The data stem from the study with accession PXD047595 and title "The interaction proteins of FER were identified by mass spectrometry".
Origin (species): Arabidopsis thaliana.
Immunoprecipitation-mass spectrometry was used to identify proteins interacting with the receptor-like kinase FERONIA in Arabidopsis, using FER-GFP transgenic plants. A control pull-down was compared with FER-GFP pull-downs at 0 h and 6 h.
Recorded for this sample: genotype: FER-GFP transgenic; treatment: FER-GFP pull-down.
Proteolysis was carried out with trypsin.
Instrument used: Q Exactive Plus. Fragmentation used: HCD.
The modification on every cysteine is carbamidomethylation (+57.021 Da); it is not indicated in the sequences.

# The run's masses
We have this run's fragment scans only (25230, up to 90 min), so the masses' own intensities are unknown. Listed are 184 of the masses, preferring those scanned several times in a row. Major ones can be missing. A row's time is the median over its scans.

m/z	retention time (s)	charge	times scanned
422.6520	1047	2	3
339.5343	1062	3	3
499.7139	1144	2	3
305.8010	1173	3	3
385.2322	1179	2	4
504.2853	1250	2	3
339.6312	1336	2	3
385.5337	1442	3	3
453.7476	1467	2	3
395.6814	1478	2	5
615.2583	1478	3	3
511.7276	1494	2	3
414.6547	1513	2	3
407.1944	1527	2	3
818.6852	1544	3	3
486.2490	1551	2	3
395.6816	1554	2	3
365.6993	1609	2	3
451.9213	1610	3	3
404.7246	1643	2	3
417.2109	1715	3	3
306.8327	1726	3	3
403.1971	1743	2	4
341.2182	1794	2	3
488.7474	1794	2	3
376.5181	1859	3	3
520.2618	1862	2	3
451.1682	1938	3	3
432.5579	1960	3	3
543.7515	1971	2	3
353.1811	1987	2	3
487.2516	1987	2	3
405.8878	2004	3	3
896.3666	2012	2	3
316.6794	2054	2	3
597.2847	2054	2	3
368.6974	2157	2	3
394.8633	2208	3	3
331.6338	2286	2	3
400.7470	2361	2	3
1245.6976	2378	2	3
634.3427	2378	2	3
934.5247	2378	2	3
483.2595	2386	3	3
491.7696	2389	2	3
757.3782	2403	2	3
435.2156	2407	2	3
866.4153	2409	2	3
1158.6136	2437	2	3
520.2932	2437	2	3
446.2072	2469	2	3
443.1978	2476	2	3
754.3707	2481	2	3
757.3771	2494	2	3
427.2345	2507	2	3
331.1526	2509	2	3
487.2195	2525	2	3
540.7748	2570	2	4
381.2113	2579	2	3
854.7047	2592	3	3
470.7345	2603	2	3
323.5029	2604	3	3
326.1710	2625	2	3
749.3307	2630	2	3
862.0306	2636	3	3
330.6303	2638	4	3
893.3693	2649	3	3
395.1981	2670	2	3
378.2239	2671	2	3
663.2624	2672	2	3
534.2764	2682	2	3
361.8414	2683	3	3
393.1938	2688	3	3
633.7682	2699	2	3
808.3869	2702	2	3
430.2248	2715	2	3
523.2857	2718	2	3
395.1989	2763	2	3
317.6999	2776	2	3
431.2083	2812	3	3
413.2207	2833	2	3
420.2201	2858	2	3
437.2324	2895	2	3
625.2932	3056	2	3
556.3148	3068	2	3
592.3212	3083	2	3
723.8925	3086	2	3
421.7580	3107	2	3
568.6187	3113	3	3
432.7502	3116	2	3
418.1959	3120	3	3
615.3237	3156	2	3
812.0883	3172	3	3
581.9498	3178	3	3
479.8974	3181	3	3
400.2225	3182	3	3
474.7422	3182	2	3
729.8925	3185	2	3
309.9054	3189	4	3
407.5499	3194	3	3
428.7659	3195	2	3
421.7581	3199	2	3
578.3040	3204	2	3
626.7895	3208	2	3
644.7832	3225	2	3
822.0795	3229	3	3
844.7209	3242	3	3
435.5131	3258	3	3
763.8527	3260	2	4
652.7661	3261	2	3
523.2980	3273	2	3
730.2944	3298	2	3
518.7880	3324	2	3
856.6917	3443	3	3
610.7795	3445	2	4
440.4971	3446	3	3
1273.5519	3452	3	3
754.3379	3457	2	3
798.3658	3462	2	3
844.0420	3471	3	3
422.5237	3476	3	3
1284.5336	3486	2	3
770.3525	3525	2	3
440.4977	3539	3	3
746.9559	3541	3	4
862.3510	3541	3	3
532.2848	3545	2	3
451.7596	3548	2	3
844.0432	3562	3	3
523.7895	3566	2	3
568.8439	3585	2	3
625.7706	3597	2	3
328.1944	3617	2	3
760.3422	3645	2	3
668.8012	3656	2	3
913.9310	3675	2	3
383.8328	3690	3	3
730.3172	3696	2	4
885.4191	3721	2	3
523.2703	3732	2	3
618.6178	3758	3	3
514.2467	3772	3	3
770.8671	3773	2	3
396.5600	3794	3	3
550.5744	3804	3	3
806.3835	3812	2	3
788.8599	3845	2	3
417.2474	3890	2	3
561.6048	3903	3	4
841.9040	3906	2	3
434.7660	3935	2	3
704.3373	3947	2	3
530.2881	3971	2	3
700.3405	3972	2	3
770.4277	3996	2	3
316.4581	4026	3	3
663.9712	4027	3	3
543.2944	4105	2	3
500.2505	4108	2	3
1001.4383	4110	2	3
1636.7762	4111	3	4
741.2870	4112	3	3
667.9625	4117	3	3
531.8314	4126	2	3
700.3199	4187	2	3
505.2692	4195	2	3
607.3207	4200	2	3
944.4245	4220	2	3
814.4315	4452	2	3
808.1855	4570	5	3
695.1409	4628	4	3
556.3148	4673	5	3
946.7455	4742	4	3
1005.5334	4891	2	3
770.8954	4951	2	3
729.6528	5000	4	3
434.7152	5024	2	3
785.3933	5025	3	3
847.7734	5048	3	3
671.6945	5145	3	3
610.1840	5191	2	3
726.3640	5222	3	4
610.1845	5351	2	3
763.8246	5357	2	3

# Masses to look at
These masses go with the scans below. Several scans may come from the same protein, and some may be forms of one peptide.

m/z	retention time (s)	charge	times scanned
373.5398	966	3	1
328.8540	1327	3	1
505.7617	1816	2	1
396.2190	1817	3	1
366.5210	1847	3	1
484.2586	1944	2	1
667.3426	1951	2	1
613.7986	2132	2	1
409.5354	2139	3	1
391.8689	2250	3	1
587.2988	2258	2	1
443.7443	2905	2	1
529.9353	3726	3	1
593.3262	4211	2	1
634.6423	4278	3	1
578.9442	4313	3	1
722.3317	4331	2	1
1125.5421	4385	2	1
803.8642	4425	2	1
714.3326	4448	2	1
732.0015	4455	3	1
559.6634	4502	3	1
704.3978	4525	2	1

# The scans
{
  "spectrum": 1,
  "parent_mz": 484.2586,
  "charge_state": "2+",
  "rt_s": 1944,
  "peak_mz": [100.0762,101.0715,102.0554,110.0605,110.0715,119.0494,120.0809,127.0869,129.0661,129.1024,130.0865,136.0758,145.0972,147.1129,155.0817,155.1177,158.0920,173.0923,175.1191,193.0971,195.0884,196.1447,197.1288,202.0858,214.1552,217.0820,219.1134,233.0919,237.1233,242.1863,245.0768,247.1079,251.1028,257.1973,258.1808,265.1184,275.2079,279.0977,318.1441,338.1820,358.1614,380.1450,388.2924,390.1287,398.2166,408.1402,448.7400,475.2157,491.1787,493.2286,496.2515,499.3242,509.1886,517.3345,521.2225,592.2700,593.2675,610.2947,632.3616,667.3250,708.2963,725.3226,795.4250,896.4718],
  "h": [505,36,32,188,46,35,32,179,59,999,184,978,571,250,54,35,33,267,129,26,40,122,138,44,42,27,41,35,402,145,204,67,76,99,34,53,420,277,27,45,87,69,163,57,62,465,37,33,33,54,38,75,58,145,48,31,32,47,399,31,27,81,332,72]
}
Putative peptide: ATYDEIKK
Certainty: 99%
Protein: Glyceraldehyde-3-phosphate dehydrogenase GAPC1, cytosolic (GAPC1, P25858) (or a close relative)
Identified fragments: 129.10 -> y(1)-H2O, 136.08 -> Imm-Y, 145.10 -> a(2), 408.14 -> YDE internal, 275.21 -> y(2), 237.12 -> TY-CO internal, 632.36 -> y(5), 795.43 -> y(6), 279.10 -> YD internal, 173.09 -> b(2), 147.11 -> y(1), 245.08 -> DE internal, 130.09 -> y(1)-NH3, 388.29 -> y(3), 242.19 -> IK internal, 517.33 -> y(4), 257.20 -> y(2)-H2O, 358.16 -> DEI internal, 251.10 -> YD-CO internal, 499.32 -> y(4)-H2O, 896.47 -> y(7), 380.15 -> TYD internal, 247.11 -> TY-H2O internal, 398.22 -> y(6)^2, 509.19 -> TYDE internal, 390.13 -> YDE-H2O internal, 155.08 -> b(2)-H2O, 265.12 -> TY internal, 521.22 -> YDEI internal, 448.74 -> y(7)^2, 258.18 -> y(2)-NH3, 102.06 -> Imm-E, 318.14 -> b(3)-H2O, 217.08 -> DE-CO internal

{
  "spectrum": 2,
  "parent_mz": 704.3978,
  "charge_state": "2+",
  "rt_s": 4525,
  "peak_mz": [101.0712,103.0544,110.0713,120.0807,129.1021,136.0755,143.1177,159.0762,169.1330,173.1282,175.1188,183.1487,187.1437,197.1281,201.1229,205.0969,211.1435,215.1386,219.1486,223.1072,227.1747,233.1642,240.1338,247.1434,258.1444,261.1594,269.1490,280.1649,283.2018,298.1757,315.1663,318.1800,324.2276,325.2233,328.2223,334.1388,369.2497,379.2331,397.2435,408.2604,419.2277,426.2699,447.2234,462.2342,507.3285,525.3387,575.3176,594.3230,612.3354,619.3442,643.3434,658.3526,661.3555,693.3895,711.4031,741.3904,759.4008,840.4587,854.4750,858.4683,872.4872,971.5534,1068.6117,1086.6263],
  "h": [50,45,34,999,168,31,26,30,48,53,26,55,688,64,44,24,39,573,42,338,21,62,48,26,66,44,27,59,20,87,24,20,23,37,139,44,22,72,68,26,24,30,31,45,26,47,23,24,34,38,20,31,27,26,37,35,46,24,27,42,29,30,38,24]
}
Putative peptide: TLLFGEKPVTVFG
Certainty: 99%
Protein: Glyceraldehyde-3-phosphate dehydrogenase GAPC1, cytosolic (GAPC1, P25858) (or a close relative)
Identified fragments: 120.08 -> Imm-F, 187.14 -> a(2), 215.14 -> b(2), 223.11 -> y(2), 328.22 -> b(3), 298.18 -> PVT internal, 397.24 -> PVTV internal, 258.14 -> EK internal, 197.13 -> b(2)-H2O, 233.16 -> LF-CO internal, 280.16 -> PVT-H2O internal, 173.13 -> VT-CO internal, 240.13 -> EK-H2O internal, 462.23 -> FGEK internal, 261.16 -> LF internal, 334.14 -> FGE internal, 201.12 -> VT internal, 219.15 -> VF-CO internal, 858.47 -> y(8)-H2O, 1068.61 -> b(10)-H2O, 619.34 -> y(6), 325.22 -> KPV internal, 447.22 -> LFGE internal, 426.27 -> KPVT internal, 661.36 -> b(6), 247.14 -> VF internal, 315.17 -> GEK internal, 1086.63 -> b(10), 205.10 -> y(2)-H2O, 227.17 -> LL internal, 318.18 -> LFG internal, 643.34 -> b(6)-H2O

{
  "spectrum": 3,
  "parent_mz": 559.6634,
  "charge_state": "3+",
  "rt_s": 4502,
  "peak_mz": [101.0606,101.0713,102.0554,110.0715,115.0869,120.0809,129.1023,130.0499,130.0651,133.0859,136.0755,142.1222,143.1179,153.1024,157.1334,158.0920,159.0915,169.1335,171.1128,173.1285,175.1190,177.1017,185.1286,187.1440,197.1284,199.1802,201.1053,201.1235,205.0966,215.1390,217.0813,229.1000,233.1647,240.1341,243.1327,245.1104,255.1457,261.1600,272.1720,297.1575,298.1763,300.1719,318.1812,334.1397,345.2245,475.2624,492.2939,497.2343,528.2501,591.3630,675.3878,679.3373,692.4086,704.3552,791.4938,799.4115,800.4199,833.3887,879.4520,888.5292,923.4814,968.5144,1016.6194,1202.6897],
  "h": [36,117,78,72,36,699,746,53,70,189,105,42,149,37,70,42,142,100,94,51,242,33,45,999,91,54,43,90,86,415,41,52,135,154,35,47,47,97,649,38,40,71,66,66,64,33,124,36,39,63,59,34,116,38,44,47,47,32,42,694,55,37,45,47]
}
Relative to scan 2, this peptide measures about 269.19 Da heavier. Shared peaks include scan 2's b(2). Shifted by that mass: that scan's y(2) to 492.29 (y(4) here), y(6) to 888.53 (y(8) here).
Putative peptide: TLLFGEKPVTVFGIR
Certainty: 99%
Protein: Glyceraldehyde-3-phosphate dehydrogenase GAPC1, cytosolic (GAPC1, P25858) (or a close relative)
Identified fragments: 187.14 -> a(2), 120.08 -> Imm-F, 888.53 -> y(8), 215.14 -> b(2), 175.12 -> y(1), 143.12 -> GI-CO internal, 233.16 -> LF-CO internal, 492.29 -> y(4), 692.41 -> y(6), 261.16 -> LF internal, 171.11 -> GI internal, 197.13 -> b(2)-H2O, 201.12 -> VT internal, 205.10 -> FG internal, 102.06 -> Imm-E, 318.18 -> LFG internal, 334.14 -> FGE internal, 345.22 -> y(3), 591.36 -> y(5), 675.39 -> y(12)^2, 173.13 -> VT-CO internal, 1202.69 -> y(11), 1016.62 -> y(9), 158.09 -> y(1)-NH3, 298.18 -> PVT internal, 177.10 -> FG-CO internal, 475.26 -> y(4)-NH3

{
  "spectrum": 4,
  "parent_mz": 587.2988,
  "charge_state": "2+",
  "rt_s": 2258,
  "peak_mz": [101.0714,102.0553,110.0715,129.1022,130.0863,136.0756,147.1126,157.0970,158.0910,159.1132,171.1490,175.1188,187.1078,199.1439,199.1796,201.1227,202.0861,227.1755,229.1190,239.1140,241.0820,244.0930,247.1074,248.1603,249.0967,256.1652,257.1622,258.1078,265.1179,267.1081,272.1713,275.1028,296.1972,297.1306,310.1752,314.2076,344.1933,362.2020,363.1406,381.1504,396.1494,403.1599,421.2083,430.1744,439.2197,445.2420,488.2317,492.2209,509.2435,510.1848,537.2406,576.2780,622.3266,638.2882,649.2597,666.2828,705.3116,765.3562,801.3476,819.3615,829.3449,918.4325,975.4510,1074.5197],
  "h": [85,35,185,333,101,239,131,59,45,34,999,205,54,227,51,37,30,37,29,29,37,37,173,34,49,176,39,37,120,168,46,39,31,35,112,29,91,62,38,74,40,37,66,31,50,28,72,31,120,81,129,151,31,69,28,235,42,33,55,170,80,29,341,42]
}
Putative peptide: VVGVNEHEYK
Certainty: 99%
Protein: Glyceraldehyde-3-phosphate dehydrogenase GAPC1, cytosolic (GAPC1, P25858) (or a close relative)
Identified fragments: 171.15 -> a(2), 975.45 -> y(8), 129.10 -> y(1)-H2O, 136.08 -> Imm-Y, 199.14 -> b(2), 110.07 -> Imm-H, 256.17 -> b(3), 819.36 -> y(6), 267.11 -> EH internal, 576.28 -> y(4), 147.11 -> y(1), 310.18 -> y(2), 130.09 -> y(1)-NH3, 381.15 -> NEH internal, 488.23 -> y(8)^2, 421.21 -> y(3)-H2O, 157.10 -> VG internal, 801.35 -> y(6)-H2O, 439.22 -> y(3), 249.10 -> EH-H2O internal, 1074.52 -> y(9), 396.15 -> EHE internal, 363.14 -> NEH-H2O internal, 244.09 -> NE internal, 102.06 -> Imm-E, 430.17 -> HEY internal, 918.43 -> y(7), 239.11 -> EH-CO internal

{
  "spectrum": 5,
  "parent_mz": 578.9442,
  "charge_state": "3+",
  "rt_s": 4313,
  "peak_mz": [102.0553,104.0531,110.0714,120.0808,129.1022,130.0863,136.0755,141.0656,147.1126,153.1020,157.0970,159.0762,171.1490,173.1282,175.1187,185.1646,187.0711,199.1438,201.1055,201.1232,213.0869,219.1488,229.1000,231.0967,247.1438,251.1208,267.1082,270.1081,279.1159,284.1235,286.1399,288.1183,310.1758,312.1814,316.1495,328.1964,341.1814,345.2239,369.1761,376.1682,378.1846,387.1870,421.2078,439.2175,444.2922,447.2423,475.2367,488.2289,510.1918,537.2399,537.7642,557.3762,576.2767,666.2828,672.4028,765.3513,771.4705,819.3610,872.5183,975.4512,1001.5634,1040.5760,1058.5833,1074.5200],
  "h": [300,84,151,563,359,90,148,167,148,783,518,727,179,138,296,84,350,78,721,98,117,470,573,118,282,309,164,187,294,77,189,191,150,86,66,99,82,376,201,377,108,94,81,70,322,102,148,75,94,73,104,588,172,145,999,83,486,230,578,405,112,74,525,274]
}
Relative to scan 4, the neutral mass is about 561.23 Da heavier. Recurring here: that scan's y(1), y(2), y(3), y(4), y(6), y(8), y(8)^2 and y(9).
Putative peptide: DAPMFVVGVNEHEYK
Certainty: 99%
Protein: Glyceraldehyde-3-phosphate dehydrogenase GAPC1, cytosolic (GAPC1, P25858) (or a close relative)
Identified fragments: 159.08 -> a(2), 120.08 -> Imm-F, 975.45 -> y(8), 376.17 -> PMF internal, 129.10 -> y(1)-H2O, 187.07 -> b(2), 102.06 -> Imm-E, 1074.52 -> y(9), 819.36 -> y(6), 576.28 -> y(4), 110.07 -> Imm-H, 310.18 -> y(2), 147.11 -> y(1), 136.08 -> Imm-Y, 475.24 -> PMFV internal, 378.18 -> MFV internal, 537.76 -> y(9)^2, 510.19 -> NEHE internal, 130.09 -> y(1)-NH3, 104.05 -> Imm-M, 421.21 -> y(3)-H2O, 284.12 -> b(3), 488.23 -> y(8)^2, 439.22 -> y(3)

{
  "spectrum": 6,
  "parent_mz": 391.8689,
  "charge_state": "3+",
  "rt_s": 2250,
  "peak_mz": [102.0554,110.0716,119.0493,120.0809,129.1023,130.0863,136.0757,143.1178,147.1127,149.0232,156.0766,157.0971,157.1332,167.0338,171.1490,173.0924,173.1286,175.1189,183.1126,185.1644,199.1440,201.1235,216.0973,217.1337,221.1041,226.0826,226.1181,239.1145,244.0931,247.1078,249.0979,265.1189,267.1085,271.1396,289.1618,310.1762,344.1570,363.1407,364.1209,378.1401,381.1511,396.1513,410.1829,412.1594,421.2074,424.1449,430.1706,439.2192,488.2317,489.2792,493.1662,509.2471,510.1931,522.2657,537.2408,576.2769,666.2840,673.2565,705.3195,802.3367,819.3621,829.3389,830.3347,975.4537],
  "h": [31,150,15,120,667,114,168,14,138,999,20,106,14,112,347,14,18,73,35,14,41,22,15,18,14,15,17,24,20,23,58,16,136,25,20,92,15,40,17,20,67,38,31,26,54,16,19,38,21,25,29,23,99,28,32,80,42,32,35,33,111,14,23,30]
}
The same neutral mass as scan 4, in a different charge state and at about the same time. Shared peaks include scan 4's b(2), y(1), y(2), y(3), y(4), y(6), y(8) and y(8)^2.
Putative peptide: VVGVNEHEYK
Certainty: 99%
Protein: Glyceraldehyde-3-phosphate dehydrogenase GAPC1, cytosolic (GAPC1, P25858) (or a close relative)
Identified fragments: 129.10 -> y(1)-H2O, 171.15 -> a(2), 136.08 -> Imm-Y, 110.07 -> Imm-H, 147.11 -> y(1), 130.09 -> y(1)-NH3, 819.36 -> y(6), 510.19 -> NEHE internal, 310.18 -> y(2), 576.28 -> y(4), 381.15 -> NEH internal, 421.21 -> y(3)-H2O, 199.14 -> b(2), 363.14 -> NEH-H2O internal, 439.22 -> y(3), 396.15 -> EHE internal, 705.32 -> y(5), 802.34 -> y(6)-NH3, 410.18 -> y(6)^2, 102.06 -> Imm-E, 975.45 -> y(8), 412.16 -> HEY-H2O internal, 271.14 -> GVN internal, 488.23 -> y(8)^2, 378.14 -> EHE-H2O internal, 430.17 -> HEY internal, 344.16 -> y(5)-H2O^2

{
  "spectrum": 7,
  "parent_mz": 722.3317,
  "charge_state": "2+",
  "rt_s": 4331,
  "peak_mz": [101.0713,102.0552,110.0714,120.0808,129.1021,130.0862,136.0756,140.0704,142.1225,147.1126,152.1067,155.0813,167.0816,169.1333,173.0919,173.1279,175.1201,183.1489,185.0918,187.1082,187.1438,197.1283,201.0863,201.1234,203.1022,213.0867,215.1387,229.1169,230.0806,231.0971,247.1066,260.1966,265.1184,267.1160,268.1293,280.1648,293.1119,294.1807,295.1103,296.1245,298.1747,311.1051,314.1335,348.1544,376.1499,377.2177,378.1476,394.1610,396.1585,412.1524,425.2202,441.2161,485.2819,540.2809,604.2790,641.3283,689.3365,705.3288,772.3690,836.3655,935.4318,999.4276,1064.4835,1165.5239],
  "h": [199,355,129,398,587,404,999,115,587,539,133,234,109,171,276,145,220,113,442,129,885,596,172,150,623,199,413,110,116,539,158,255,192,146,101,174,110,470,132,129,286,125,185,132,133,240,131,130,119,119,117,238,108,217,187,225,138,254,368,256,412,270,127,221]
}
Putative peptide: ITTEYMTYM(+15.99)FK
Certainty: 95%
Protein: Glyceraldehyde-3-phosphate dehydrogenase GAPC1, cytosolic (GAPC1, P25858) (or a close relative)
Identified fragments: 136.08 -> Imm-Y, 187.14 -> a(2), 197.13 -> b(2)-H2O, 129.10 -> y(1)-H2O, 147.11 -> y(1), 294.18 -> y(2), 215.14 -> b(2), 935.43 -> y(7)-CH4SO, 130.09 -> y(1)-NH3, 120.08 -> Imm-F, 772.37 -> y(6)-CH4SO, 102.06 -> Imm-E, 298.17 -> b(3)-H2O, 999.43 -> y(7), 836.37 -> y(6), 705.33 -> y(5), 377.22 -> y(3)-CH4SO, 441.22 -> y(3), 641.33 -> y(5)-CH4SO, 1165.52 -> y(9)-CH4SO, 540.28 -> y(4)-CH4SO, 604.28 -> y(4), 376.15 -> TEY-H2O internal, 378.15 -> YMT-H2O internal, 394.16 -> TEY internal, 396.16 -> YMT internal, 412.15 -> TYM(+15.99) internal

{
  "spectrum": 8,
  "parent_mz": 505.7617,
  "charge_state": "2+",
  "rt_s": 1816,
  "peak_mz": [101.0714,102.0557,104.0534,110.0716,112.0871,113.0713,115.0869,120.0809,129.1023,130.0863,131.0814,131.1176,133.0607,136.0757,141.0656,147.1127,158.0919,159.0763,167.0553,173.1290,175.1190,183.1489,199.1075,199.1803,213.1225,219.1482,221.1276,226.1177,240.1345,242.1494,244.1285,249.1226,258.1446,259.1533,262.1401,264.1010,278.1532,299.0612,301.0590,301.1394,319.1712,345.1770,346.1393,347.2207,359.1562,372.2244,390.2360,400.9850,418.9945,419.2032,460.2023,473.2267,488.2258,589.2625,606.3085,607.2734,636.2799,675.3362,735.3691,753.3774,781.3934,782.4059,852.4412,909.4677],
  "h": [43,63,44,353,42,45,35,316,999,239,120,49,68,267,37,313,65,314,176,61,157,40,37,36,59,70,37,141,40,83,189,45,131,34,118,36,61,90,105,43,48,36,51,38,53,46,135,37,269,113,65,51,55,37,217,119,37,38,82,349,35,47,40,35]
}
Putative peptide: TGVFTDKDK
Certainty: 99%
Protein: Glyceraldehyde-3-phosphate dehydrogenase GAPC1, cytosolic (GAPC1, P25858) (or a close relative)
Identified fragments: 129.10 -> y(1)-H2O, 753.38 -> y(6), 120.08 -> Imm-F, 159.08 -> b(2), 147.11 -> y(1), 130.09 -> y(1)-NH3, 606.31 -> y(5), 244.13 -> y(2)-H2O, 390.24 -> y(3), 258.14 -> b(3), 131.08 -> a(2), 262.14 -> y(2), 735.37 -> y(6)-H2O, 460.20 -> TDKD internal, 359.16 -> DKD internal, 372.22 -> y(3)-H2O, 852.44 -> y(7), 240.13 -> b(3)-H2O, 141.07 -> b(2)-H2O, 345.18 -> TDK internal, 909.47 -> y(8)

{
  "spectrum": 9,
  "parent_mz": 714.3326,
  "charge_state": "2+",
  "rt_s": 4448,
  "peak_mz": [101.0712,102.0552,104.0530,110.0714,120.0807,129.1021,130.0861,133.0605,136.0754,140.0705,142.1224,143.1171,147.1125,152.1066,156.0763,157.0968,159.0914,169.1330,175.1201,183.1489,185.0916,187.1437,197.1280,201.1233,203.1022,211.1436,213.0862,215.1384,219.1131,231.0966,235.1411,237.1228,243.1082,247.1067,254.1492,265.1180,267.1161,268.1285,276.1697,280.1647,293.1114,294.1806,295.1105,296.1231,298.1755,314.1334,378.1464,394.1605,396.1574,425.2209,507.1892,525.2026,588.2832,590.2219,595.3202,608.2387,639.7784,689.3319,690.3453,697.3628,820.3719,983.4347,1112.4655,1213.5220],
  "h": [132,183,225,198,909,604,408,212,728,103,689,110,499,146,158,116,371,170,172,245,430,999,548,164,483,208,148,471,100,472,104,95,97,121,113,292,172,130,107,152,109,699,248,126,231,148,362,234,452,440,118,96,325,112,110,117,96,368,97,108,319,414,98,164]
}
Compared with scan 7, this peptide measures about 16.00 Da lighter. Recurring here: that scan's b(2), y(1) and y(2). Shifted by that mass: that scan's y(3) to 425.22, y(4) to 588.28, y(5) to 689.33, y(6) to 820.37, y(7) to 983.43.
Putative peptide: ITTEYMTYMFK
Certainty: 99%
Protein: Glyceraldehyde-3-phosphate dehydrogenase GAPC1, cytosolic (GAPC1, P25858) (or a close relative)
Identified fragments: 187.14 -> a(2), 120.08 -> Imm-F, 136.08 -> Imm-Y, 294.18 -> y(2), 129.10 -> y(1)-H2O, 197.13 -> b(2)-H2O, 147.11 -> y(1), 203.10 -> TT internal, 231.10 -> TE internal, 215.14 -> b(2), 396.16 -> YMT internal, 425.22 -> y(3), 185.09 -> TT-H2O internal, 983.43 -> y(7), 130.09 -> y(1)-NH3, 689.33 -> y(5), 378.15 -> YMT-H2O internal, 588.28 -> y(4), 820.37 -> y(6), 265.12 -> TY internal, 295.11 -> YM internal, 394.16 -> TEY internal, 298.18 -> b(3)-H2O, 104.05 -> Imm-M, 102.06 -> Imm-E, 267.12 -> YM-CO internal, 1213.52 -> y(9), 213.09 -> TE-H2O internal, 247.11 -> TY-H2O internal, 293.11 -> EY internal, 276.17 -> y(2)-H2O, 525.20 -> TEYM internal, 237.12 -> TY-CO internal

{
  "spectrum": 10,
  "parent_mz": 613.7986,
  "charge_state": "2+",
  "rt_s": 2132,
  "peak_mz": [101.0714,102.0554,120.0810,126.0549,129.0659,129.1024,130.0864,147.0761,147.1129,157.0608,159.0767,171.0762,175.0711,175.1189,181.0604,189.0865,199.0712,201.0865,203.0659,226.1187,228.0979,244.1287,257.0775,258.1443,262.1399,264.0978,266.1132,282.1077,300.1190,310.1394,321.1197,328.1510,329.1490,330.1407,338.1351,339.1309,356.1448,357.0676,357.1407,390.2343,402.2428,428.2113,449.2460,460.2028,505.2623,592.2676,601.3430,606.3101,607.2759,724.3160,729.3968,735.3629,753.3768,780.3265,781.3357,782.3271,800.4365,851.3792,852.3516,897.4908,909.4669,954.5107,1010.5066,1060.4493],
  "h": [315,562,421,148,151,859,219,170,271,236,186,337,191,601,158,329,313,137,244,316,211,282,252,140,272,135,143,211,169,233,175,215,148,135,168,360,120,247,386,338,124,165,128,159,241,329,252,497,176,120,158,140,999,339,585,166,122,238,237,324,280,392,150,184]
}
Relative to scan 8, the neutral mass is about 216.07 Da heavier. Recurring here: scan 8's y(1), y(2), y(3), y(5), y(6) and y(8).
Putative peptide: ESTGVFTDKDK
Certainty: 99%
Protein: Glyceraldehyde-3-phosphate dehydrogenase GAPC1, cytosolic (GAPC1, P25858) (or a close relative)
Identified fragments: 753.38 -> y(6), 129.10 -> y(1)-H2O, 102.06 -> a(1), 606.31 -> y(5), 120.08 -> Imm-F, 357.14 -> b(4)-H2O, 390.23 -> y(3), 189.09 -> a(2), 199.07 -> b(2)-H2O, 244.13 -> y(2)-H2O, 909.47 -> y(8), 262.14 -> y(2), 147.11 -> y(1), 505.26 -> y(4), 130.09 -> y(1)-NH3, 300.12 -> b(3)-H2O, 460.20 -> TDKD internal, 1010.51 -> y(9), 735.36 -> y(6)-H2O, 258.14 -> TGV internal

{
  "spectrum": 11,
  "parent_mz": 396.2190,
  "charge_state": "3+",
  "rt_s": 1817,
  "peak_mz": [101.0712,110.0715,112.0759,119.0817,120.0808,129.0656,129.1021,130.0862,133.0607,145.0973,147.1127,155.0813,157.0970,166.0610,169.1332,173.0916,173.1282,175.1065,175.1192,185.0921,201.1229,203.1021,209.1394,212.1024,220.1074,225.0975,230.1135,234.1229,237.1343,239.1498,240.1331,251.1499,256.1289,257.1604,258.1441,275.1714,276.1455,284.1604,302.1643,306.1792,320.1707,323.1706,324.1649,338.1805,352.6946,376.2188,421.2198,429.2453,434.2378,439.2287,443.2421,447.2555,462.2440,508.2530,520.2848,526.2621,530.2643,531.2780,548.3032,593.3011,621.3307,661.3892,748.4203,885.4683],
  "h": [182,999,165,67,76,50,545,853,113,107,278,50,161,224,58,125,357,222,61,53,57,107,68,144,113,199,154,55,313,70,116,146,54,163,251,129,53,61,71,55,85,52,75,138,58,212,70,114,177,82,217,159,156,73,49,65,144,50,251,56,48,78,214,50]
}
Putative peptide: TTVHSITATQK
Certainty: 99%
Protein: Glyceraldehyde-3-phosphate dehydrogenase GAPC1, cytosolic (GAPC1, P25858) (or a close relative)
Identified fragments: 110.07 -> Imm-H, 130.09 -> y(1)-NH3, 129.10 -> y(1)-H2O, 173.13 -> TV-CO internal, 237.13 -> VH internal, 147.11 -> y(1), 258.14 -> y(2)-NH3, 548.30 -> y(5), 175.11 -> a(2), 443.24 -> y(8)^2, 748.42 -> y(7), 376.22 -> y(3), 225.10 -> HS internal, 101.07 -> Imm-Q, 434.24 -> y(8)-H2O^2, 257.16 -> y(2)-H2O, 447.26 -> y(4), 230.11 -> TQ internal, 212.10 -> TQ-H2O internal, 338.18 -> TVH internal, 275.17 -> y(2), 173.09 -> TA internal, 429.25 -> y(4)-H2O, 203.10 -> b(2), 145.10 -> TA-CO internal, 320.17 -> TVH-H2O internal, 439.23 -> b(4), 661.39 -> y(6), 324.16 -> VHS internal, 508.25 -> b(5)-H2O, 421.22 -> b(4)-H2O, 209.14 -> VH-CO internal, 526.26 -> b(5), 284.16 -> b(3)-H2O, 201.12 -> TV internal, 185.09 -> b(2)-H2O, 531.28 -> y(5)-NH3, 155.08 -> TA-H2O internal, 621.33 -> b(6)-H2O

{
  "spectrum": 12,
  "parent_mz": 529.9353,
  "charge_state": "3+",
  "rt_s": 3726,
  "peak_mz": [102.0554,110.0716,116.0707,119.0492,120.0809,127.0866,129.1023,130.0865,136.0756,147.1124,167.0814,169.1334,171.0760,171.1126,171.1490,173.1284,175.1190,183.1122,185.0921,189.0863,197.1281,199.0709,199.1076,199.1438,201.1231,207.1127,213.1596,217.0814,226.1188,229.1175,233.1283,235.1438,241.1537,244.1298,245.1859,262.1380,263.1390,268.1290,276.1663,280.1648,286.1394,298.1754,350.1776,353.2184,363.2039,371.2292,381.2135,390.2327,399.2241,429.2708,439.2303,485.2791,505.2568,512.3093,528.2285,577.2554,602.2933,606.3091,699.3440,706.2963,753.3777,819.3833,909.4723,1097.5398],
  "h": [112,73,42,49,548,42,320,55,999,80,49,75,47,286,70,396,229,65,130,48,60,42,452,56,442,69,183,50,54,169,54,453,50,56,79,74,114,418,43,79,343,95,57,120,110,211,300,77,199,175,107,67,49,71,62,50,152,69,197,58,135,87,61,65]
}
Compared with scan 10, the neutral mass is about 361.20 Da heavier. The peaks in common include scan 10's y(1), y(2), y(3), y(4), y(5), y(6) and y(8).
Putative peptide: YVVESTGVFTDKDK
Certainty: 99%
Protein: Glyceraldehyde-3-phosphate dehydrogenase GAPC1, cytosolic (GAPC1, P25858)
Identified fragments: 136.08 -> Imm-Y, 120.08 -> Imm-F, 235.14 -> a(2), 129.10 -> y(1)-H2O, 753.38 -> y(6), 263.14 -> b(2), 102.06 -> Imm-E, 147.11 -> y(1), 390.23 -> y(3), 262.14 -> y(2), 606.31 -> y(5), 1097.54 -> y(10), 909.47 -> y(8), 244.13 -> y(2)-H2O, 130.09 -> y(1)-NH3, 505.26 -> y(4)

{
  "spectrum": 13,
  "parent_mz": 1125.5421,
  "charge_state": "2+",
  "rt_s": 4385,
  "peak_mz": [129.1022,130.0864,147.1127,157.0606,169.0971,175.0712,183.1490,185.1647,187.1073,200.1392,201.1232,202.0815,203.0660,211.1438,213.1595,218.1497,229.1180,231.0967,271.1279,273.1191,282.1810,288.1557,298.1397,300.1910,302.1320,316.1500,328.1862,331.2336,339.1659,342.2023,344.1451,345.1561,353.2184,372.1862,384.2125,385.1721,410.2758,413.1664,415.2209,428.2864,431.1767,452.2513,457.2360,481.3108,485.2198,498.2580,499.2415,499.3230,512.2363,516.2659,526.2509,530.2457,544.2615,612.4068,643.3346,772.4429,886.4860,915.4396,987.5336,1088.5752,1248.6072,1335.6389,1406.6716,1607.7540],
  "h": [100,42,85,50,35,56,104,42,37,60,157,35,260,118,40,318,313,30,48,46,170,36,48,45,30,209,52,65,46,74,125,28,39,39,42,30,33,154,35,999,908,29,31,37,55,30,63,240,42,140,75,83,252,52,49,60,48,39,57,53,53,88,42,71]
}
Putative peptide: SDLDIVSNASCTTNCLAPLAK
Certainty: 99%
Protein: Glyceraldehyde-3-phosphate dehydrogenase GAPC1, cytosolic (GAPC1, P25858) (or a close relative)
Identified fragments: 428.29 -> y(4), 431.18 -> b(4), 218.15 -> y(2), 229.12 -> DL internal, 203.07 -> b(2), 544.26 -> b(5), 499.32 -> y(5), 316.15 -> b(3), 282.18 -> LAP internal, 201.12 -> y(2)-NH3, 413.17 -> b(4)-H2O, 516.27 -> a(5), 344.15 -> DLD internal, 211.14 -> PL internal, 183.15 -> PL-CO internal, 129.10 -> y(1)-H2O, 1335.64 -> y(12), 147.11 -> y(1), 526.25 -> b(5)-H2O, 342.20 -> LDI internal, 1607.75 -> y(15), 331.23 -> y(3), 772.44 -> y(7), 200.14 -> y(2)-H2O, 987.53 -> y(9), 175.07 -> a(2), 1088.58 -> y(10), 1248.61 -> y(11), 328.19 -> DIV internal, 612.41 -> y(6), 643.33 -> b(6), 298.14 -> b(3)-H2O, 886.49 -> y(8), 273.12 -> SNA internal, 300.19 -> IVS internal, 185.16 -> IV-CO internal, 130.09 -> y(1)-NH3, 1406.67 -> y(13), 213.16 -> IV internal, 915.44 -> b(9), 353.22 -> APLA internal, 372.19 -> VSNA internal, 187.11 -> VS internal, 288.16 -> a(3), 169.10 -> AP internal, 202.08 -> SN internal, 415.22 -> DIVS internal, 410.28 -> y(4)-H2O, 345.16 -> CLA internal

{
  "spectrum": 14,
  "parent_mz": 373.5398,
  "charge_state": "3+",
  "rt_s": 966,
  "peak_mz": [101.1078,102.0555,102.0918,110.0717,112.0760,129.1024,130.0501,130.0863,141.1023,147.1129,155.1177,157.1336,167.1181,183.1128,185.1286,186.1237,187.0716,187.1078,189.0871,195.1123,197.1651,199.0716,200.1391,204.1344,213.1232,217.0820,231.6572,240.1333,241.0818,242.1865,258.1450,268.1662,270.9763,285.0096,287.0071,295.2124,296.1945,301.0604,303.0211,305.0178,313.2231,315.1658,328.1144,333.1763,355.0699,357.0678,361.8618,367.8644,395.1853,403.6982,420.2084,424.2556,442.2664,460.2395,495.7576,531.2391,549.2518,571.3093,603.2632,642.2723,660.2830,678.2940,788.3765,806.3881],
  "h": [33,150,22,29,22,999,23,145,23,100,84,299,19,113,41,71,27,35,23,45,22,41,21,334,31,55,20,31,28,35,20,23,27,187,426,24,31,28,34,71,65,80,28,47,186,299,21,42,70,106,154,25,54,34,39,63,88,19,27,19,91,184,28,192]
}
Putative peptide: KAIKEESEGK
Certainty: 99%
Protein: Glyceraldehyde-3-phosphate dehydrogenase GAPC1, cytosolic (GAPC1, P25858) (or a close relative)
Identified fragments: 129.10 -> y(1)-H2O, 204.13 -> y(2), 806.39 -> y(7), 678.29 -> y(6), 420.21 -> y(4), 102.06 -> Imm-E, 130.09 -> y(1)-NH3, 183.11 -> b(2)-NH3, 403.70 -> y(7)^2, 147.11 -> y(1), 660.28 -> y(6)-H2O, 549.25 -> y(5), 315.17 -> y(3)-H2O, 186.12 -> y(2)-H2O, 395.19 -> y(7)-NH3^2, 313.22 -> b(3), 531.24 -> y(5)-H2O, 442.27 -> AIKE internal, 333.18 -> y(3), 367.86 -> parent-NH3^3, 495.76 -> y(9)^2, 187.11 -> y(2)-NH3, 460.24 -> y(8)^2, 101.11 -> a(1), 296.19 -> b(3)-NH3, 788.38 -> y(7)-H2O, 295.21 -> b(3)-H2O, 200.14 -> b(2)

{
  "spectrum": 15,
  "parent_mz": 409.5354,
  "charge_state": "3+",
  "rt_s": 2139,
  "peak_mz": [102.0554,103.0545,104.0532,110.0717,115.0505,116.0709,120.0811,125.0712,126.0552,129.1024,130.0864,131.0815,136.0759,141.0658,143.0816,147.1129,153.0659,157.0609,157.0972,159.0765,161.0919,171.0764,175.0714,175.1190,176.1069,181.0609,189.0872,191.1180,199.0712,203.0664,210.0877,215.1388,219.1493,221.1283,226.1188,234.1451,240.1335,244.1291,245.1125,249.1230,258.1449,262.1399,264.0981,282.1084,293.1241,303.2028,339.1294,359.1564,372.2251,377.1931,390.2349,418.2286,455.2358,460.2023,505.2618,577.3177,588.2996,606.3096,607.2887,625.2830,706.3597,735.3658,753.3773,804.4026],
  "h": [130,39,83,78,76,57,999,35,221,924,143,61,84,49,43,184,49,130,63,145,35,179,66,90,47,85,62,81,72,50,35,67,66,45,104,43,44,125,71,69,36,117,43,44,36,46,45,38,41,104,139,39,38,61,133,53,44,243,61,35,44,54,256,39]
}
The same neutral mass as scan 10, in a different charge state and at about the same time. Shared peaks include that scan's y(1), y(2), y(3), y(4), y(5) and y(6).
Putative peptide: ESTGVFTDKDK
Certainty: 99%
Protein: Glyceraldehyde-3-phosphate dehydrogenase GAPC1, cytosolic (GAPC1, P25858) (or a close relative)
Identified fragments: 120.08 -> Imm-F, 129.10 -> y(1)-H2O, 753.38 -> y(6), 606.31 -> y(5), 147.11 -> y(1), 159.08 -> TG internal, 130.09 -> y(1)-NH3, 390.23 -> y(3), 505.26 -> y(4), 102.06 -> a(1), 244.13 -> y(2)-H2O, 262.14 -> y(2), 377.19 -> y(6)^2, 199.07 -> b(2)-H2O, 245.11 -> y(2)-NH3, 249.12 -> FT internal, 157.10 -> GV internal, 189.09 -> a(2), 131.08 -> TG-CO internal, 460.20 -> TDKD internal, 735.37 -> y(6)-H2O, 141.07 -> TG-H2O internal, 221.13 -> FT-CO internal, 240.13 -> TGV-H2O internal, 588.30 -> y(5)-H2O, 372.23 -> y(3)-H2O, 455.24 -> y(8)^2, 359.16 -> DKD internal, 258.14 -> TGV internal

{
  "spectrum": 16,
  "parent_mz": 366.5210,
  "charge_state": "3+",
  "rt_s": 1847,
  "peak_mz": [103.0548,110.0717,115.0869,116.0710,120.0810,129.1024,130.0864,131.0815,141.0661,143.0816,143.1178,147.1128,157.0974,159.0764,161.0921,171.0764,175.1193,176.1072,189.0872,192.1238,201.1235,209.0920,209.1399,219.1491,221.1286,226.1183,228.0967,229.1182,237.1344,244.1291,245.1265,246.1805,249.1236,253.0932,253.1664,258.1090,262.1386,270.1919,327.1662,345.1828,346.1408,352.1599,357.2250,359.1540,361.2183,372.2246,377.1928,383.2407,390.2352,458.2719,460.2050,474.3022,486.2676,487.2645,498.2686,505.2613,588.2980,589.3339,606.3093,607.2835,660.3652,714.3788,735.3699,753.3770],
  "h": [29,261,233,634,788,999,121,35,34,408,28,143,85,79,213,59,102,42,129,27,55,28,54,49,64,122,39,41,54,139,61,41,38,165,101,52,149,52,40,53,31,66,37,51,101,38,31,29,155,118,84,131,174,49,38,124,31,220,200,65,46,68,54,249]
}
Against scan 8, the neutral mass is about 87.03 Da heavier. Recurring here: scan 8's y(1), y(2), y(3), y(5) and y(6).
Putative peptide: STGVFTDKDK
Certainty: 99%
Protein: Glyceraldehyde-3-phosphate dehydrogenase GAPC1, cytosolic (GAPC1, P25858) (or a close relative)
Identified fragments: 129.10 -> y(1)-H2O, 120.08 -> Imm-F, 753.38 -> y(6), 161.09 -> a(2), 606.31 -> y(5), 390.24 -> y(3), 262.14 -> y(2), 147.11 -> y(1), 244.13 -> y(2)-H2O, 189.09 -> b(2), 505.26 -> y(4), 130.09 -> y(1)-NH3, 460.21 -> TDKD internal, 171.08 -> b(2)-H2O, 735.37 -> y(6)-H2O, 359.15 -> DKD internal, 327.17 -> b(4)-H2O, 228.10 -> b(3)-H2O, 372.22 -> y(3)-H2O, 588.30 -> y(5)-H2O, 377.19 -> y(6)^2

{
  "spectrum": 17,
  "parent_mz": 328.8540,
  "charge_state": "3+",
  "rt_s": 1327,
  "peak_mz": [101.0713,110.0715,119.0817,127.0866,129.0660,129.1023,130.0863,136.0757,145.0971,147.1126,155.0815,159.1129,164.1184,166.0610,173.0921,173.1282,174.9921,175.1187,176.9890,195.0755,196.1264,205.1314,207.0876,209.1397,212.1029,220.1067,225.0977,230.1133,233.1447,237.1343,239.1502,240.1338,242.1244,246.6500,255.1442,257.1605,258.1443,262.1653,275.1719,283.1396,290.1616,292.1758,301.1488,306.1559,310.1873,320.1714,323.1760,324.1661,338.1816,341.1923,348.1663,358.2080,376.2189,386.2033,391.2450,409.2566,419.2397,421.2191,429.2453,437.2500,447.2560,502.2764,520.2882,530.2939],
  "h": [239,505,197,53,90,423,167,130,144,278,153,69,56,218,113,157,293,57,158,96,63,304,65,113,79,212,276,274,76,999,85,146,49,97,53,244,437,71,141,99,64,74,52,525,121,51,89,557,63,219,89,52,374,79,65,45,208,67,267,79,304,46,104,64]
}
Against scan 11, the neutral mass is about 202.10 Da lighter. Recurring here: scan 11's y(1), y(2), y(3) and y(4). Moved by the same mass: scan 11's b(4) to 237.13 (b(2) here), b(5) to 324.17 (b(3) here).
Putative peptide: VHSITATQK
Certainty: 99%
Protein: Glyceraldehyde-3-phosphate dehydrogenase GAPC1, cytosolic (GAPC1, P25858) (or a close relative)
Identified fragments: 237.13 -> b(2), 324.17 -> b(3), 306.16 -> b(3)-H2O, 110.07 -> Imm-H, 258.14 -> y(2)-NH3, 129.10 -> y(1)-H2O, 376.22 -> y(3), 447.26 -> y(4), 147.11 -> y(1), 225.10 -> HS internal, 230.11 -> TQ internal, 429.25 -> y(4)-H2O, 257.16 -> y(2)-H2O, 101.07 -> Imm-Q, 419.24 -> b(4)-H2O, 130.09 -> y(1)-NH3, 155.08 -> TA-H2O internal, 145.10 -> TA-CO internal, 275.17 -> y(2), 209.14 -> a(2), 173.09 -> TA internal, 520.29 -> b(5)-H2O, 283.14 -> ATQ-H2O internal, 323.18 -> parent-NH3^3, 212.10 -> TQ-H2O internal, 437.25 -> b(4), 207.09 -> HS-H2O internal, 530.29 -> y(5)-H2O, 338.18 -> HSI internal, 301.15 -> ATQ internal, 358.21 -> y(3)-H2O, 320.17 -> HSI-H2O internal, 409.26 -> a(4)

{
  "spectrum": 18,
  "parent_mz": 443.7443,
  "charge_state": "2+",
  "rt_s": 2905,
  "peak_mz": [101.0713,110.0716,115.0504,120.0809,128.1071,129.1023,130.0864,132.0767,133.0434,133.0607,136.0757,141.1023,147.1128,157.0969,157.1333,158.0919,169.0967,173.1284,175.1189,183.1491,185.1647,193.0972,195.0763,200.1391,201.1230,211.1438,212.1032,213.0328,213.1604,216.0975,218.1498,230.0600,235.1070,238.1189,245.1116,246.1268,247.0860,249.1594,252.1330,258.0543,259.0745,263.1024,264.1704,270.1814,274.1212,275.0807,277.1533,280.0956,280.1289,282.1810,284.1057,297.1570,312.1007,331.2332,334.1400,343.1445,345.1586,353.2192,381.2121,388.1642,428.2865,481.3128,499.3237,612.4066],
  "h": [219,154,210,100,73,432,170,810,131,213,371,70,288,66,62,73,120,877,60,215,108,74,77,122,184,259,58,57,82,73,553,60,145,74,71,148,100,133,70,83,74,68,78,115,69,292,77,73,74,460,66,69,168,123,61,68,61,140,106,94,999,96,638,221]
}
Relative to scan 13, the neutral mass is about 1363.60 Da lighter. Recurring here: that scan's y(1), y(2), y(3), y(4), y(5) and y(6).
Putative peptide: NCLAPLAK
Certainty: 99%
Protein: Glyceraldehyde-3-phosphate dehydrogenase GAPC1, cytosolic (GAPC1, P25858) (or a close relative)
Identified fragments: 428.29 -> y(4), 499.32 -> y(5), 218.15 -> y(2), 282.18 -> LAP internal, 129.10 -> y(1)-H2O, 275.08 -> b(2), 147.11 -> y(1), 612.41 -> y(6), 201.12 -> y(2)-NH3, 130.09 -> y(1)-NH3, 353.22 -> APLA internal, 133.04 -> Imm-C(cam), 331.23 -> y(3), 200.14 -> y(2)-H2O, 247.09 -> a(2), 388.16 -> b(3), 258.05 -> b(2)-NH3, 345.16 -> CLA internal

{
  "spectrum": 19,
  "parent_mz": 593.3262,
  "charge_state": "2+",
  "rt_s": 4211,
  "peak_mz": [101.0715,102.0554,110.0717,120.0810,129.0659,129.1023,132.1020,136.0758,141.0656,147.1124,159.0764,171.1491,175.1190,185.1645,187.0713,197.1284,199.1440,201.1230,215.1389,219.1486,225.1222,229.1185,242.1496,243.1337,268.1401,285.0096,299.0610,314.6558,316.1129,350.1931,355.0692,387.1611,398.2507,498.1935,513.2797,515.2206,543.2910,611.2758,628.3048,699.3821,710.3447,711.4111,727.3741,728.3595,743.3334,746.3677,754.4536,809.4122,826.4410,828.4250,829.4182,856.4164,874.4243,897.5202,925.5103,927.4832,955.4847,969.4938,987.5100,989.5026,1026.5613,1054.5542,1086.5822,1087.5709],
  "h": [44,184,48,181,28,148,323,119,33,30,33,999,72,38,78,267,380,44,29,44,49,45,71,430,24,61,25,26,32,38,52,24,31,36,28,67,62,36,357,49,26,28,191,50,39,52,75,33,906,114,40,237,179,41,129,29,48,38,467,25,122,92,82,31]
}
Putative peptide: VVLQRDDVEL
Certainty: 99%
Protein: Glyceraldehyde-3-phosphate dehydrogenase GAPC1, cytosolic (GAPC1, P25858) (or a close relative)
Identified fragments: 171.15 -> a(2), 826.44 -> b(7), 987.51 -> y(8), 243.13 -> y(2)-H2O, 199.14 -> b(2), 132.10 -> y(1), 856.42 -> y(7)-H2O, 102.06 -> Imm-E, 874.42 -> y(7), 925.51 -> b(8), 1026.56 -> a(9), 1054.55 -> b(9), 1086.58 -> y(9), 242.15 -> LQ internal, 515.22 -> QRDD internal, 746.37 -> y(6), 728.36 -> y(6)-H2O, 229.12 -> VE internal, 201.12 -> VE-CO internal, 101.07 -> Imm-Q, 897.52 -> a(8), 969.49 -> y(8)-H2O, 809.41 -> b(7)-NH3, 398.25 -> LQR internal, 513.28 -> LQRD internal, 711.41 -> b(6), 387.16 -> RDD internal

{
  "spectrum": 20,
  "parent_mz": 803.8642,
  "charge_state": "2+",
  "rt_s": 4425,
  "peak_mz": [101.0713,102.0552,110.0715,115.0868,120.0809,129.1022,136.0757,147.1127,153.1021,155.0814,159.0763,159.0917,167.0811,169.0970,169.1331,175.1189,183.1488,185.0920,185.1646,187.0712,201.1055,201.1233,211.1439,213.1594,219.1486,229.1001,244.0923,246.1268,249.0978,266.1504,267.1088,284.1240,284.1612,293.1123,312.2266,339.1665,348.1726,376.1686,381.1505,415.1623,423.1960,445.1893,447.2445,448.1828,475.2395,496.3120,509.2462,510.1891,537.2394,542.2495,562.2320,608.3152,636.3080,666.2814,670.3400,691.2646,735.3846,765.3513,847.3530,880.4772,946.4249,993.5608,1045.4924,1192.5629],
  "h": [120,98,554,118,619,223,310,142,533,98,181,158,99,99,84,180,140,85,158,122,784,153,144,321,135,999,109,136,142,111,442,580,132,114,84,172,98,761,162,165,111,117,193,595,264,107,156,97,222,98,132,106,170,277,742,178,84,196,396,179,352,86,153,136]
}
Against scan 5, this peptide measures about 128.10 Da lighter. Recurring here: that scan's b(2) and b(3). Moved by the same mass: that scan's y(4) to 448.18 (y(3) here), y(6) to 691.26 (y(5) here), y(8) to 847.35 (y(7) here), y(9) to 946.42 (y(8) here).
Putative peptide: DAPMFVVGVNEHEY
Certainty: 99%
Protein: Glyceraldehyde-3-phosphate dehydrogenase GAPC1, cytosolic (GAPC1, P25858) (or a close relative)
Identified fragments: 376.17 -> PMF internal, 120.08 -> Imm-F, 448.18 -> y(3), 284.12 -> b(3), 110.07 -> Imm-H, 847.35 -> y(7), 946.42 -> y(8), 136.08 -> Imm-Y, 475.24 -> PMFV internal, 159.08 -> a(2), 691.26 -> y(5), 415.16 -> b(4), 381.15 -> NEH internal, 1045.49 -> y(9), 1192.56 -> y(10), 562.23 -> b(5), 187.07 -> b(2), 293.11 -> y(2)-H2O, 102.06 -> Imm-E

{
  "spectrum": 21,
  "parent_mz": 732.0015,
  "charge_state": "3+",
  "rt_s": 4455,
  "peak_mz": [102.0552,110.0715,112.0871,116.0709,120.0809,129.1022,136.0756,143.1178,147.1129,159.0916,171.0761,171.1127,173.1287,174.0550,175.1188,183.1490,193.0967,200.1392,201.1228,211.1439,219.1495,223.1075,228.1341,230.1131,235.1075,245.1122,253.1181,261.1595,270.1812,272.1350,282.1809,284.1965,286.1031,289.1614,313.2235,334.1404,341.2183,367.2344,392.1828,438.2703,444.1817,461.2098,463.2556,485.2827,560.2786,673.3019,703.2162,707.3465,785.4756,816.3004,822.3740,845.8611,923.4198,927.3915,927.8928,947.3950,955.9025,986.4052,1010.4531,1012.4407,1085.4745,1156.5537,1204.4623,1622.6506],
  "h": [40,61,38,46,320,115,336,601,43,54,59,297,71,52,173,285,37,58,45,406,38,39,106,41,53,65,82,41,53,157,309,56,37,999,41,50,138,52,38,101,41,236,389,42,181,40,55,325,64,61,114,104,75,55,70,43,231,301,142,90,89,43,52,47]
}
Putative peptide: GILGYTEDDVVSTDFVGDNR + a sodium ion in place of a proton (+21.982 Da) (site open)
Certainty: 90%
Protein: Glyceraldehyde-3-phosphate dehydrogenase GAPC1, cytosolic (GAPC1, P25858) (or a close relative)
Identified fragments: 289.16 -> y(2), 143.12 -> a(2), 136.08 -> Imm-Y, 707.35 -> y(6), 120.08 -> Imm-F, 986.41 -> b(9), 171.11 -> b(2), 461.21 -> y(4), 955.90 -> y(17)^2, 560.28 -> y(5), 175.12 -> y(1), 272.14 -> y(2)-NH3, 1010.45 -> y(9), 341.22 -> b(4), 822.37 -> y(7), 845.86 -> y(15)^2, 1012.44 -> y(18)^2, 1085.47 -> b(10), 923.42 -> y(8), 927.89 -> y(16)^2 13C, 284.20 -> b(3), 927.39 -> y(16)^2, 947.40 -> y(17)-NH3^2, 313.22 -> a(4), 444.18 -> y(4)-NH3, 102.06 -> Imm-E, 673.30 -> y(12)^2, 112.09 -> Imm-R-NH3

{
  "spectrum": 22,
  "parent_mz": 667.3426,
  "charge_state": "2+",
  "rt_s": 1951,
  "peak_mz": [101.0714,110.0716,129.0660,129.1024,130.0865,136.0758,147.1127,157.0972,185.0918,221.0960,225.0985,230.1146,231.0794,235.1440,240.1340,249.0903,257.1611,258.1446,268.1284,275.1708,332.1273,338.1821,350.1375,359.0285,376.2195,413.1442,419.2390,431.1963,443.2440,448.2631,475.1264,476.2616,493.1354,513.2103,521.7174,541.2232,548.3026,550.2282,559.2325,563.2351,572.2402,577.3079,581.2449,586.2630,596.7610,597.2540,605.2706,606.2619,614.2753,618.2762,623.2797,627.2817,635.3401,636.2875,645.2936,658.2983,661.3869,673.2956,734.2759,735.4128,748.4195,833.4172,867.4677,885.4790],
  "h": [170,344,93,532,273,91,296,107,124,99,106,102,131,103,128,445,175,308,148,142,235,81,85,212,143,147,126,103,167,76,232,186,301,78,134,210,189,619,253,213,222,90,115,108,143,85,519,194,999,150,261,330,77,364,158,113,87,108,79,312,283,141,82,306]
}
Relative to scan 11, the neutral mass is about 147.04 Da heavier. Shared peaks include that scan's y(1), y(2), y(3), y(5), y(6), y(7) and y(8)^2. Moved by the same mass: scan 11's b(2) to 350.14 (b(3) here), b(4) to 586.26 (b(5) here), b(5) to 673.30 (b(6) here).
Putative peptide: M(+15.99)TTVHSITATQK
Certainty: 99%
Protein: Glyceraldehyde-3-phosphate dehydrogenase GAPC1, cytosolic (GAPC1, P25858) (or a close relative)
Identified fragments: 129.10 -> y(1)-H2O, 249.09 -> b(2), 110.07 -> Imm-H, 258.14 -> y(2)-NH3, 885.48 -> y(8), 147.11 -> y(1), 748.42 -> y(7), 130.09 -> y(1)-NH3, 332.13 -> b(3)-H2O, 548.30 -> y(5), 257.16 -> y(2)-H2O, 101.07 -> Imm-Q, 443.24 -> y(8)^2, 376.22 -> y(3), 275.17 -> y(2), 231.08 -> b(2)-H2O, 185.09 -> b(2)-CH4SO, 586.26 -> b(5), 673.30 -> b(6), 431.20 -> b(4)-H2O, 221.10 -> a(2), 661.39 -> y(6), 350.14 -> b(3), 867.47 -> y(8)-H2O, 338.18 -> TVH internal, 635.34 -> parent-CH4SO^2

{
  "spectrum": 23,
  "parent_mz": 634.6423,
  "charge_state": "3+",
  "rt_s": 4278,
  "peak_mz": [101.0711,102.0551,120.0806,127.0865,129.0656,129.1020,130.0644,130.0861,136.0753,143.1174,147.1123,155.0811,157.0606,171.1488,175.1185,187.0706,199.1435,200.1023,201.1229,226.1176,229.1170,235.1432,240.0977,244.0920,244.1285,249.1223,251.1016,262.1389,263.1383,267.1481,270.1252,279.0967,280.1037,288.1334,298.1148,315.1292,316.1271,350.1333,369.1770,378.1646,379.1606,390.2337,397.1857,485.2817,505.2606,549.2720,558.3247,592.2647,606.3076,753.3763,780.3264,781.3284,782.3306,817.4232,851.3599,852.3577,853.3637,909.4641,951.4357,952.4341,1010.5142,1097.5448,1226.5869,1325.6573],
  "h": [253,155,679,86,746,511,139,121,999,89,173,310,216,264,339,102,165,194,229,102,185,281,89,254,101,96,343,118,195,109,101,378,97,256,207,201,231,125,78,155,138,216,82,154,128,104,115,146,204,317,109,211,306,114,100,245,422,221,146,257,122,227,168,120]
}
Relative to scan 12, the neutral mass is about 314.12 Da heavier. Shared peaks include scan 12's y(1), y(2), y(3), y(4), y(5), y(6), y(8) and y(10).
Putative peptide: AGADYVVESTGVFTDKDK
Certainty: 99%
Protein: Glyceraldehyde-3-phosphate dehydrogenase GAPC1, cytosolic (GAPC1, P25858)
Identified fragments: 136.08 -> Imm-Y, 129.07 -> b(2), 120.08 -> Imm-F, 129.10 -> y(1)-H2O, 753.38 -> y(6), 244.09 -> GAD internal, 101.07 -> a(2), 1097.54 -> y(10), 909.46 -> y(8), 390.23 -> y(3), 606.31 -> y(5), 315.13 -> b(4), 200.10 -> b(3), 147.11 -> y(1), 1226.59 -> y(11), 378.16 -> DYV internal, 102.06 -> Imm-E, 505.26 -> y(4), 350.13 -> ADY internal, 1010.51 -> y(9), 130.09 -> y(1)-NH3, 1325.66 -> y(12), 262.14 -> y(2), 549.27 -> y(10)^2, 244.13 -> y(2)-H2O

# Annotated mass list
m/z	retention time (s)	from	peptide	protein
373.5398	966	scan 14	KAIKEESEGK	GAPC1 (or a close relative)
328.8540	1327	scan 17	VHSITATQK	GAPC1 (or a close relative)
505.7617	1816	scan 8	TGVFTDKDK	GAPC1 (or a close relative)
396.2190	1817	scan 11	TTVHSITATQK	GAPC1 (or a close relative)
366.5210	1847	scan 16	STGVFTDKDK	GAPC1 (or a close relative)
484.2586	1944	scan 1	ATYDEIKK	GAPC1 (or a close relative)
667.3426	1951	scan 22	M(+15.99)TTVHSITATQK	GAPC1 (or a close relative)
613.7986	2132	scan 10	ESTGVFTDKDK	GAPC1 (or a close relative)
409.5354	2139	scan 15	ESTGVFTDKDK	GAPC1 (or a close relative)
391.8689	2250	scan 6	VVGVNEHEYK	GAPC1 (or a close relative)
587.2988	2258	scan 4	VVGVNEHEYK	GAPC1 (or a close relative)
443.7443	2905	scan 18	NCLAPLAK	GAPC1 (or a close relative)
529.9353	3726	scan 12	YVVESTGVFTDKDK	GAPC1
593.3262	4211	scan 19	VVLQRDDVEL	GAPC1 (or a close relative)
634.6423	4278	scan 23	AGADYVVESTGVFTDKDK	GAPC1
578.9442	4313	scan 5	DAPMFVVGVNEHEYK	GAPC1 (or a close relative)
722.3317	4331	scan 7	ITTEYMTYM(+15.99)FK	GAPC1 (or a close relative)
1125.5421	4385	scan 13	SDLDIVSNASCTTNCLAPLAK	GAPC1 (or a close relative)
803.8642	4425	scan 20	DAPMFVVGVNEHEY	GAPC1 (or a close relative)
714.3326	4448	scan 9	ITTEYMTYMFK	GAPC1 (or a close relative)
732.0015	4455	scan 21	GILGYTEDDVVSTDFVGDNR plus a sodium ion in place of a proton (+21.982 Da), site not determined	GAPC1 (or a close relative)
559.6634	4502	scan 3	TLLFGEKPVTVFGIR	GAPC1 (or a close relative)
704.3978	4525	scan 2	TLLFGEKPVTVFG	GAPC1 (or a close relative)

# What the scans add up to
- Scans 1, 2, 3, 4, 5, 6, 7, 8, 9, 10, 11, 12, 13, 14, 15, 16, 17, 18, 19, 20, 21, 22 and 23: 20 peptides of Glyceraldehyde-3-phosphate dehydrogenase GAPC1, cytosolic (GAPC1, P25858). These scans cover residues 23-32, 40-50, 70-84, 94-111, 131-166, 179-190, 257-273 and 276-295 of its 338 residues. 18 of the peptides could also come from a close relative.